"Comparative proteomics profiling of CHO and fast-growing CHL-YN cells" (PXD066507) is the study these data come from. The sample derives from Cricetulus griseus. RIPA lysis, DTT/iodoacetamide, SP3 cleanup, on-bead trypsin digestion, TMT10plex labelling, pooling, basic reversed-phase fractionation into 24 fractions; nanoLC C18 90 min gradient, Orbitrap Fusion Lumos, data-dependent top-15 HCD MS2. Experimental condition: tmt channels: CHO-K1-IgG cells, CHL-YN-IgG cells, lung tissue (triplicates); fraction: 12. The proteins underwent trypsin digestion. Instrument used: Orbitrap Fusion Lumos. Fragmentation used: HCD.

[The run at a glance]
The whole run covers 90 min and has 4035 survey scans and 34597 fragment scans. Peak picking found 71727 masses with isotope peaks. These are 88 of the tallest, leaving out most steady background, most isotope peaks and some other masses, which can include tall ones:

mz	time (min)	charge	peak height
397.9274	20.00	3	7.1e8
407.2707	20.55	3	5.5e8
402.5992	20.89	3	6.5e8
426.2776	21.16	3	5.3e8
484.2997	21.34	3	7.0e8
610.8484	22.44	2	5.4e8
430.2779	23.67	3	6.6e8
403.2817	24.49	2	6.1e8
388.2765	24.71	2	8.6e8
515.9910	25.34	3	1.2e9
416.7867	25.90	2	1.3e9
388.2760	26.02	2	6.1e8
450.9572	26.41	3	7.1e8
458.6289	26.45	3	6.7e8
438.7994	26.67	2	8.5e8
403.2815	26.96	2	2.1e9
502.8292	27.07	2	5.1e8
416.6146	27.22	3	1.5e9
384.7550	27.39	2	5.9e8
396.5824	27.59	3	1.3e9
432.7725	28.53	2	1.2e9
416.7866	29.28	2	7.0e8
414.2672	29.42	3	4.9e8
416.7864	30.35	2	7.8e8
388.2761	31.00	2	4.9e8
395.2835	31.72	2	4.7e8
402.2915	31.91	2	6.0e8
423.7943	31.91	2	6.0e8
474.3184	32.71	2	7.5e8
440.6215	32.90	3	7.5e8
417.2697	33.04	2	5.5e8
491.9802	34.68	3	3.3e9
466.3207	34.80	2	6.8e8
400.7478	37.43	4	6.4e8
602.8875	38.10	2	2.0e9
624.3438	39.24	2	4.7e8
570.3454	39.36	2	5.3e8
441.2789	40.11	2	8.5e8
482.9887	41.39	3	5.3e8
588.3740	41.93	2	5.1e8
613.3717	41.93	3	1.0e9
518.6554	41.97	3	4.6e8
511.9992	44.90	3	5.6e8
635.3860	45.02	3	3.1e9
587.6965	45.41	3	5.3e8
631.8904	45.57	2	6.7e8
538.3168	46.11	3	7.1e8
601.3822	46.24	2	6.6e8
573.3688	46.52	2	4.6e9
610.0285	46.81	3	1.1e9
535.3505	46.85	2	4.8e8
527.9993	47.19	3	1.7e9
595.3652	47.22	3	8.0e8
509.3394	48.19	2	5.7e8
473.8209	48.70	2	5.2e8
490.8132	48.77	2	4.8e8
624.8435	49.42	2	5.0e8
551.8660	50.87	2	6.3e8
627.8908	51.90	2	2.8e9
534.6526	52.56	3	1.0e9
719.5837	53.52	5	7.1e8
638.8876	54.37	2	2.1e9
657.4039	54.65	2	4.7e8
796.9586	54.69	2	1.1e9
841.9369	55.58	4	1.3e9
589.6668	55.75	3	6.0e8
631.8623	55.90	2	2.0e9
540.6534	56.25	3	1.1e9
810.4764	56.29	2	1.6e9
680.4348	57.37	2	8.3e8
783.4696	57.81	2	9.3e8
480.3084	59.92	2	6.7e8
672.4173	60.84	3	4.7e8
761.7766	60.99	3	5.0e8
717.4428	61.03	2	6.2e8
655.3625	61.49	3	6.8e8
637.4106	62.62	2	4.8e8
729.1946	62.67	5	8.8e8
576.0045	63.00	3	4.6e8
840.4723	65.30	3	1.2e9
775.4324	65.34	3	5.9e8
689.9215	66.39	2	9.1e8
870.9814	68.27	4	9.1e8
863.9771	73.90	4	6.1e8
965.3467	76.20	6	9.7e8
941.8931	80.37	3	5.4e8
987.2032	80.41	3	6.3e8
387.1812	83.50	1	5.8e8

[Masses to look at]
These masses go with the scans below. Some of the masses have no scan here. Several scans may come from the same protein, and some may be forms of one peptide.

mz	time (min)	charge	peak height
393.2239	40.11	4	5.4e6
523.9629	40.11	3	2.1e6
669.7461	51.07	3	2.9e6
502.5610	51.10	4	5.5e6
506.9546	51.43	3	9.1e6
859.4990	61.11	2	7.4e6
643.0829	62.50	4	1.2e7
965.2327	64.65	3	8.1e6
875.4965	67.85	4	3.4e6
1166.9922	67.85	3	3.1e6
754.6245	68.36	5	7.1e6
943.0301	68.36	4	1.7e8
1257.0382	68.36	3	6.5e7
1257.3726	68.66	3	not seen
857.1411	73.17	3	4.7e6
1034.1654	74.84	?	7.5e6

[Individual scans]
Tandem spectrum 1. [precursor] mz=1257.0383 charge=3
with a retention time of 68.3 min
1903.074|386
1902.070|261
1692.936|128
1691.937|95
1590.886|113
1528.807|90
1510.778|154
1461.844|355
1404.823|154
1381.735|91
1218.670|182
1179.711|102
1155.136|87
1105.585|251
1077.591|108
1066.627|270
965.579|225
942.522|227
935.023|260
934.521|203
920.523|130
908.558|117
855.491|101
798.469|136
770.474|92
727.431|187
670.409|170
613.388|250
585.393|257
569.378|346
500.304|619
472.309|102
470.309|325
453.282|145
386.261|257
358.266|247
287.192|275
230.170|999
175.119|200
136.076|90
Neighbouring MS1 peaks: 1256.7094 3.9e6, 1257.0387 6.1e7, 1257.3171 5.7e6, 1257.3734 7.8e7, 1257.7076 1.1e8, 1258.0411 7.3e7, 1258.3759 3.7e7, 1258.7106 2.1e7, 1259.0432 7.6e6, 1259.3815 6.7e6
Labelled peaks: 175.12 y1+, 470.31 y4+, 569.38 y5+, 908.56 y8+, 965.58 y9+, 1066.63 y10+, 1179.71 y11+, 1404.82 y13+, 1461.84 y14+, 1590.89 y15+, 1691.94 y16+, 1902.07 y18+, 287.19 b1+, 386.26 b2+, 500.30 b3+, 613.39 b4+, 670.41 b5+, 727.43 b6+, 798.47 b7+, 855.49 b8+, 942.52 b9+, 1105.59 b10+, 1218.67 b11+, 1381.74 b12+, 1510.78 b13+, 934.52 b14++, 453.28 y4-NH3+, 358.27 a2+, 472.31 a3+, 585.39 a4+, 770.47 a7+, 1077.59 a10+, 136.08 imm Y, 230.17 cleaved tag, 935.02 b14++ 13C, 1692.94 y16+ 13C, 1903.07 y18+ 13C
Proposed sequence: [TMT6plex]-GVNIGGAGSYIYEK[TMT6plex]PLTEGPQITGPIEVPVVR, 99%
From: Cysteine-rich protein 1 (H671_5g13726, A0A061I022)

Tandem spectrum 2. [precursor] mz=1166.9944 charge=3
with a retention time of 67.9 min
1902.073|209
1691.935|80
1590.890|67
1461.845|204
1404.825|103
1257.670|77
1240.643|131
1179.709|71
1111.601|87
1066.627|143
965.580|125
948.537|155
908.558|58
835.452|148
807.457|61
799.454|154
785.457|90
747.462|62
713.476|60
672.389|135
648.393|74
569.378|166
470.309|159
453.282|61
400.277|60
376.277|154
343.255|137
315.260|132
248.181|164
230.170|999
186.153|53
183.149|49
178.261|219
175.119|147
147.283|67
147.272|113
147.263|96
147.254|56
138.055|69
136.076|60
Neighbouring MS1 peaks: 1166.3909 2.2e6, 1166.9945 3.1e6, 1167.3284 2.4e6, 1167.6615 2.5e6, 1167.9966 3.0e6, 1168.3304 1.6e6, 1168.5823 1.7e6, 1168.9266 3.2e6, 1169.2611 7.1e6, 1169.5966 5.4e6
Compared with scan 1, this peptide measures about 270.13 Da lighter. Recurring here: that scan's y9+, y10+, y11+, y13+, y14+, y15+, y16+ and y18+. Shifted by that mass: scan 1's b4+ to 343.26 (b1+ here), b5+ to 400.28 (b2+ here), b9+ to 672.39 (b6+ here), b10+ to 835.45 (b7+ here), b11+ to 948.54 (b8+ here).
Labelled peaks: 175.12 y1+, 470.31 y4+, 569.38 y5+, 908.56 y8+, 965.58 y9+, 1066.63 y10+, 1179.71 y11+, 1404.83 y13+, 1461.85 y14+, 1590.89 y15+, 1691.94 y16+, 1902.07 y18+, 343.26 b1+, 400.28 b2+, 672.39 b6+, 835.45 b7+, 948.54 b8+, 1111.60 b9+, 1240.64 b10+, 799.45 b11++, 453.28 y4-NH3+, 315.26 a1+, 807.46 a7+, 136.08 imm Y, 230.17 cleaved tag
Proposed sequence: [TMT6plex]-IGGAGSYIYEK[TMT6plex]PLTEGPQITGPIEVPVVR, 99%
From: Cysteine-rich protein 1 (H671_5g13726, A0A061I022)

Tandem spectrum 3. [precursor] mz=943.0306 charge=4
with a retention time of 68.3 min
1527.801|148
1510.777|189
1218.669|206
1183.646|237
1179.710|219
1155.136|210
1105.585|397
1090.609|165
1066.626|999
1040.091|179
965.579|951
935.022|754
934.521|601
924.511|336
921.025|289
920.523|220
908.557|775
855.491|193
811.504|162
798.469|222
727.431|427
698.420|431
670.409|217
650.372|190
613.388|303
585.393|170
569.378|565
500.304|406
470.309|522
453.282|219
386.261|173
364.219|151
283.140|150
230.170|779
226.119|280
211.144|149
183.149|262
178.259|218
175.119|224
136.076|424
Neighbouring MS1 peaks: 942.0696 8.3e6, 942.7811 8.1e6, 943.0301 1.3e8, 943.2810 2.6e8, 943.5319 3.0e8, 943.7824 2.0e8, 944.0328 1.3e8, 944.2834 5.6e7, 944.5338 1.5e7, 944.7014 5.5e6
The same neutral mass as scan 1, in a different charge state and at about the same time. Shared peaks include that scan's b14++, y1+, y4+, y5+, y8+, y9+, y10+ and y11+.
Labelled peaks: 175.12 y1+, 470.31 y4+, 569.38 y5+, 698.42 y6+, 811.50 y7+, 908.56 y8+, 965.58 y9+, 1066.63 y10+, 1179.71 y11+, 1090.61 y29+++, 386.26 b2+, 500.30 b3+, 613.39 b4+, 670.41 b5+, 727.43 b6+, 798.47 b7+, 855.49 b8+, 1105.59 b10+, 1218.67 b11+, 1510.78 b13+, 934.52 b14++, 453.28 y4-NH3+, 924.51 b9-H2O+, 585.39 a4+, 183.15 internal PL-CO, 211.14 internal PL, 226.12 internal PQ, 283.14 internal GPQ, 650.37 internal YEK[TMT6plex], 136.08 imm Y, 230.17 cleaved tag, 935.02 b14++ 13C
Proposed sequence: [TMT6plex]-GVNIGGAGSYIYEK[TMT6plex]PLTEGPQITGPIEVPVVR, 99%
From: Cysteine-rich protein 1 (H671_5g13726, A0A061I022)

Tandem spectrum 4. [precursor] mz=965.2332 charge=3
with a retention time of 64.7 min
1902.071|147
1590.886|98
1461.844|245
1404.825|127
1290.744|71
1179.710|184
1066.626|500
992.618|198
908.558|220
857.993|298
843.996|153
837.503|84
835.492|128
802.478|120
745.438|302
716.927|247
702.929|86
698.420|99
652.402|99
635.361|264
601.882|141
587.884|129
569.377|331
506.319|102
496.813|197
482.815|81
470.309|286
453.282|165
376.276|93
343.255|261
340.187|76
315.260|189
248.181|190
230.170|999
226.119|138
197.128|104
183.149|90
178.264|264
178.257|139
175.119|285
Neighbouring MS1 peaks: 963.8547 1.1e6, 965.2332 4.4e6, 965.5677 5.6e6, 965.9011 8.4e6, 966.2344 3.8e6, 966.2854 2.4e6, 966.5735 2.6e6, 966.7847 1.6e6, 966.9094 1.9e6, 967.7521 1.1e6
Compared with scan 2, the neutral mass is about 605.28 Da lighter. Recurring here: scan 2's y5+, y8+, y10+, y11+, y13+, y14+, y15+ and y18+. Shifted by that mass, divided by the ion's charge: that scan's b9+ to 506.32 (b2+ here), b10+ to 635.36 (b3+ here), b11++ to 496.81 (b4++ here).
Labelled peaks: 175.12 y1+, 470.31 y4+, 569.38 y5+, 698.42 y6+, 908.56 y8+, 1066.63 y10+, 1179.71 y11+, 1404.83 y13+, 1461.84 y14+, 1590.89 y15+, 1902.07 y18+, 343.26 b1+, 506.32 b2+, 635.36 b3+, 992.62 b4+, 496.81 b4++, 601.88 b6++, 652.40 b7++, 716.93 b8++, 745.44 b9++, 857.99 b11++, 453.28 y4-NH3+, 1290.74 y12-NH3+, 315.26 a1+, 197.13 internal VP, 226.12 internal PQ, 340.19 internal PIE, 230.17 cleaved tag
Proposed sequence: [TMT6plex]-IYEK[TMT6plex]PLTEGPQITGPIEVPVVR, 99%
From: Cysteine-rich protein 1 (H671_5g13726, A0A061I022)

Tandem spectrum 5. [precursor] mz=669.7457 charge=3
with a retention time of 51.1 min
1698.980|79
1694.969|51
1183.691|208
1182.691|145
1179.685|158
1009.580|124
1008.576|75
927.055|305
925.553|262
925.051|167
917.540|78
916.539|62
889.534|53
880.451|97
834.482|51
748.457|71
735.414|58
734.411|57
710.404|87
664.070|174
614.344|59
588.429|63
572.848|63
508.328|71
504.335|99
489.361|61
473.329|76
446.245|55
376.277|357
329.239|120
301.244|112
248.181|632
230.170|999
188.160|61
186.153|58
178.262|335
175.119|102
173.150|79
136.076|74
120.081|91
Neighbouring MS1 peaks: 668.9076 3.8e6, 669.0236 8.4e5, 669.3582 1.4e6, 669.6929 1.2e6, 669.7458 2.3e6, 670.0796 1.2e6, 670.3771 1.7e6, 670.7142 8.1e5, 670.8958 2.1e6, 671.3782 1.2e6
Labelled peaks: 376.28 y1+, 489.36 y2+, 588.43 y3+, 508.33 y7++, 572.85 y8++, 710.40 b8++, 664.07 parent-NH3+++, 120.08 imm F, 230.17 cleaved tag
Proposed sequence: [TMT6plex]-FK[TMT6plex]EEGVRDVLK[TMT6plex], 99%
From: Isoleucine--tRNA ligase, cytoplasmic (Iars1, G3HP24)

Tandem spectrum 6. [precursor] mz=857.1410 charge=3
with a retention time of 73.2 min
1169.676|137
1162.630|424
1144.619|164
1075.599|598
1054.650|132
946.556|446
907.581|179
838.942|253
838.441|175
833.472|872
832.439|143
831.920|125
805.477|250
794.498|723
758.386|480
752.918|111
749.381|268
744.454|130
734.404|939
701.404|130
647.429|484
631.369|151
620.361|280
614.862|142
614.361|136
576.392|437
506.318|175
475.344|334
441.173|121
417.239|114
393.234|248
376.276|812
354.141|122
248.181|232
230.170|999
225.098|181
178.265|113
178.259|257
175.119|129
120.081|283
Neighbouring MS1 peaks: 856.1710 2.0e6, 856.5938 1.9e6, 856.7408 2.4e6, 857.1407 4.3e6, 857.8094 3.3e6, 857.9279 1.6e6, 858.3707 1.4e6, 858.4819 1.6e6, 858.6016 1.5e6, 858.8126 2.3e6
Labelled peaks: 376.28 y1+, 475.34 y2+, 576.39 y3+, 647.43 y4+, 794.50 y5+, 907.58 y6+, 1054.65 y7+, 1169.68 y8+, 393.23 b1+, 506.32 b2+, 620.36 b3+, 734.40 b4+, 833.47 b5+, 946.56 b6+, 1075.60 b7+, 1162.63 b8+, 758.39 b11++, 831.92 b12++, 1144.62 b8-H2O+, 749.38 b11-H2O++, 805.48 a5+, 225.10 internal SH, 354.14 internal ESH, 441.17 internal SHTD, 120.08 imm F, 230.17 cleaved tag
Proposed sequence: [TMT6plex]-YLNNVIESHTDFIFATVK[TMT6plex], 99%
From: Isoleucine--tRNA ligase, cytoplasmic (Iars1, G3HP24)

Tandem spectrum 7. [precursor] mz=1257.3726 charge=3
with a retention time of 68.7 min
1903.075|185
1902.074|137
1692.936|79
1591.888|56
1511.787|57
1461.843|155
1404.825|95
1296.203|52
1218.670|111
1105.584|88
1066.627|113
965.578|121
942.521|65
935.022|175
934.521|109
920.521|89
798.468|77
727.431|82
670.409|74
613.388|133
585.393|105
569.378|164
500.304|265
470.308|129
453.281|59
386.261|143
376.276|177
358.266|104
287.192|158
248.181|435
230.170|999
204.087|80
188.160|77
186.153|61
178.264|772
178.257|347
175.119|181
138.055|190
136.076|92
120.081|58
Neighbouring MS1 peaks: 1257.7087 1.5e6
Labelled peaks: 175.12 y1+, 470.31 y4+, 569.38 y5+, 965.58 y9+, 1066.63 y10+, 1404.83 y13+, 1461.84 y14+, 1902.07 y18+, 287.19 b1+, 386.26 b2+, 500.30 b3+, 613.39 b4+, 670.41 b5+, 727.43 b6+, 798.47 b7+, 942.52 b9+, 1105.58 b10+, 1218.67 b11+, 934.52 b14++, 453.28 y4-NH3+, 358.27 a2+, 585.39 a4+, 136.08 imm Y, 230.17 cleaved tag, 935.02 b14++ 13C, 1903.08 y18+ 13C
Proposed sequence: [TMT6plex]-GVNIGGAGSYIYEK[TMT6plex]PLTEGPQITGPIEVPVVR at M+1, 99%
From: Cysteine-rich protein 1 (H671_5g13726, A0A061I022)

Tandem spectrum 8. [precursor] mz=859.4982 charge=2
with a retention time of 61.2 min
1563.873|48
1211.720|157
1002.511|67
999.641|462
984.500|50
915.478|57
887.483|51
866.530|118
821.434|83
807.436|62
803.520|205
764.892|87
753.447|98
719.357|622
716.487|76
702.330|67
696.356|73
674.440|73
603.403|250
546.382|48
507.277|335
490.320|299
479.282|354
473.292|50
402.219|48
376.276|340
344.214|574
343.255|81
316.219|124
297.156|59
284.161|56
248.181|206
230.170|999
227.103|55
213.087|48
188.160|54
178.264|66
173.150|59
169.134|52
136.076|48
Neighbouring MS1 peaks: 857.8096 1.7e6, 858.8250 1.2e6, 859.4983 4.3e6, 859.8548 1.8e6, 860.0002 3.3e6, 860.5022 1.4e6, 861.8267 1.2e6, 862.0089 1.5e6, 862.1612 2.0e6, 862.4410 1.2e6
Labelled peaks: 376.28 y1+, 490.32 y2+, 603.40 y3+, 716.49 y4+, 803.52 y5+, 999.64 y7+, 1211.72 y9+, 344.21 b1+, 507.28 b2+, 719.36 b4+, 915.48 b6+, 1002.51 b7+, 473.29 y2-NH3+, 702.33 b4-NH3+, 984.50 b7-H2O+, 316.22 a1+, 479.28 a2+, 887.48 a6+, 213.09 internal PD, 284.16 internal PVS, 136.08 imm Y, 230.17 cleaved tag
Proposed sequence: [TMT6plex]-NYPDPVSIINK[TMT6plex], 99%
From: Isoleucine--tRNA ligase, cytoplasmic (Iars1, G3HP24)

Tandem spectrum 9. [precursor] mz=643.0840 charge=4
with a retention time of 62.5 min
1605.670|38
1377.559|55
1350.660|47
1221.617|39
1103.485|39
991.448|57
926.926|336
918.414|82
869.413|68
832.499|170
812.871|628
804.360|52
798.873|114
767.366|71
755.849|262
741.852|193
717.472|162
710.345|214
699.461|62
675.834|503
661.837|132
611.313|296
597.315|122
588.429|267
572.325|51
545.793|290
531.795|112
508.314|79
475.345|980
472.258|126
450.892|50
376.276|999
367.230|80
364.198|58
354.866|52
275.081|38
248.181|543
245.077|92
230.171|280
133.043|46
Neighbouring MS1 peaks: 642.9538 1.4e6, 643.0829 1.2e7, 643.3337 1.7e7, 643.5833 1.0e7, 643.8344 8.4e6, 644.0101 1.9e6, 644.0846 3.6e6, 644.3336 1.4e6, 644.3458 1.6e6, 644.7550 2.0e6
Labelled peaks: no ion series assigned
Proposed sequence: none found

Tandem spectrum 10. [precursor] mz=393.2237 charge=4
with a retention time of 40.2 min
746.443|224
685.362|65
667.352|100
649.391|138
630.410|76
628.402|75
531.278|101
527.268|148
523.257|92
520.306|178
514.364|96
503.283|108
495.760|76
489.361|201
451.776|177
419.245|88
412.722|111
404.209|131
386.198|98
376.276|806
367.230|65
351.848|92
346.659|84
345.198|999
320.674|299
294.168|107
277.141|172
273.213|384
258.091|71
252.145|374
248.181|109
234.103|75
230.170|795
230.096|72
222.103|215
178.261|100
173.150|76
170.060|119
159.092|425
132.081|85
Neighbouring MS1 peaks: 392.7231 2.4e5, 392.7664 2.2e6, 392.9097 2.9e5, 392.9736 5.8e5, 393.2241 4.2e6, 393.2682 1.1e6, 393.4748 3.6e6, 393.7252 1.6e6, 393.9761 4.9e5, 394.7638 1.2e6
Labelled peaks: 376.28 y1+, 489.36 y2+, 649.39 y3+, 746.44 y4+, 451.78 y5++, 520.31 y6++, 345.20 b1+, 531.28 b2+, 412.72 b4++, 404.21 b4-NH3++, 503.28 a2+, 230.10 internal PC[Carbamidomethyl]-CO, 258.09 internal PC[Carbamidomethyl], 294.17 internal HR, 159.09 imm W, 230.17 cleaved tag
Proposed sequence: [TMT6plex]-DWHRPC[Carbamidomethyl]LK[TMT6plex], 99%
From: Cysteine-rich protein 1 (H671_5g13726, A0A061I022)

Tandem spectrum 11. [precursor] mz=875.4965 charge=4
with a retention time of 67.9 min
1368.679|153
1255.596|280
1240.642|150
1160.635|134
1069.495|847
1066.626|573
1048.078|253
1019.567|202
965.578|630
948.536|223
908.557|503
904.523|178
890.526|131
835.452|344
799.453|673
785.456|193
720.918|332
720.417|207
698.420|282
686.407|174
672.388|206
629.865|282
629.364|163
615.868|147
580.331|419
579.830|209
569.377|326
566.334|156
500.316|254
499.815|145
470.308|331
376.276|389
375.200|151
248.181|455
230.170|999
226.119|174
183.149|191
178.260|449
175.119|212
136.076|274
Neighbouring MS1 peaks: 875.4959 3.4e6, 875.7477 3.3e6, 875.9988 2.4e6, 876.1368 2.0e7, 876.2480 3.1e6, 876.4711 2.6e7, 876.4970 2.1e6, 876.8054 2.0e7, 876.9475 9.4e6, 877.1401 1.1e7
Same neutral mass as scan 2, in a different charge state and at about the same time. Shared peaks include scan 2's b10+, b11++, y1+, y4+, y5+, y8+, y9+ and y10+.
Labelled peaks: 175.12 y1+, 470.31 y4+, 569.38 y5+, 698.42 y6+, 908.56 y8+, 965.58 y9+, 1066.63 y10+, 672.39 b6+, 835.45 b7+, 948.54 b8+, 1240.64 b10+, 799.45 b11++, 904.52 b13++, 1019.57 b15++, 1048.08 b16++, 1160.64 b18++, 226.12 internal PQ, 136.08 imm Y, 230.17 cleaved tag
Proposed sequence: [TMT6plex]-IGGAGSYIYEK[TMT6plex]PLTEGPQITGPIEVPVVR, 99%
From: Cysteine-rich protein 1 (H671_5g13726, A0A061I022)

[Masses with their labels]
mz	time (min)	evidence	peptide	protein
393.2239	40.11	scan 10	[TMT6plex]-DWHRPC[Carbamidomethyl]LK[TMT6plex]	Cysteine-rich protein 1 (A0A061I022)
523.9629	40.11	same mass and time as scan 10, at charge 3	[TMT6plex]-DWHRPC[Carbamidomethyl]LK[TMT6plex]	Cysteine-rich protein 1 (A0A061I022)
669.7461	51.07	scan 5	[TMT6plex]-FK[TMT6plex]EEGVRDVLK[TMT6plex]	Iars1
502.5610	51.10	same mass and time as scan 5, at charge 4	[TMT6plex]-FK[TMT6plex]EEGVRDVLK[TMT6plex]	Iars1
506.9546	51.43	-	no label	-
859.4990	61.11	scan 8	[TMT6plex]-NYPDPVSIINK[TMT6plex]	Iars1
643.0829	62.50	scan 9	no label	-
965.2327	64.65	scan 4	[TMT6plex]-IYEK[TMT6plex]PLTEGPQITGPIEVPVVR	Cysteine-rich protein 1 (A0A061I022)
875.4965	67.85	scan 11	[TMT6plex]-IGGAGSYIYEK[TMT6plex]PLTEGPQITGPIEVPVVR	Cysteine-rich protein 1 (A0A061I022)
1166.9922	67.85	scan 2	[TMT6plex]-IGGAGSYIYEK[TMT6plex]PLTEGPQITGPIEVPVVR	Cysteine-rich protein 1 (A0A061I022)
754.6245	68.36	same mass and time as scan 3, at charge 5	[TMT6plex]-GVNIGGAGSYIYEK[TMT6plex]PLTEGPQITGPIEVPVVR	Cysteine-rich protein 1 (A0A061I022)
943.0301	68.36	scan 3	[TMT6plex]-GVNIGGAGSYIYEK[TMT6plex]PLTEGPQITGPIEVPVVR	Cysteine-rich protein 1 (A0A061I022)
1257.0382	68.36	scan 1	[TMT6plex]-GVNIGGAGSYIYEK[TMT6plex]PLTEGPQITGPIEVPVVR	Cysteine-rich protein 1 (A0A061I022)
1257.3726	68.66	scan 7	[TMT6plex]-GVNIGGAGSYIYEK[TMT6plex]PLTEGPQITGPIEVPVVR at M+1	Cysteine-rich protein 1 (A0A061I022)
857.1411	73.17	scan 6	[TMT6plex]-YLNNVIESHTDFIFATVK[TMT6plex]	Iars1
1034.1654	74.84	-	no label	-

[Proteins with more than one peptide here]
- Scans 1, 2, 3, 4, 7, 10 and 11: 4 peptides of Cysteine-rich protein 1 (H671_5g13726, A0A061I022). These scans cover residues 70-101 and 237-244 of its 291 residues.
- Scans 5, 6 and 8: 3 peptides of Isoleucine--tRNA ligase, cytoplasmic (Iars1, G3HP24). These scans cover residues 607-617, 640-650 and 1021-1038 of its 1262 residues.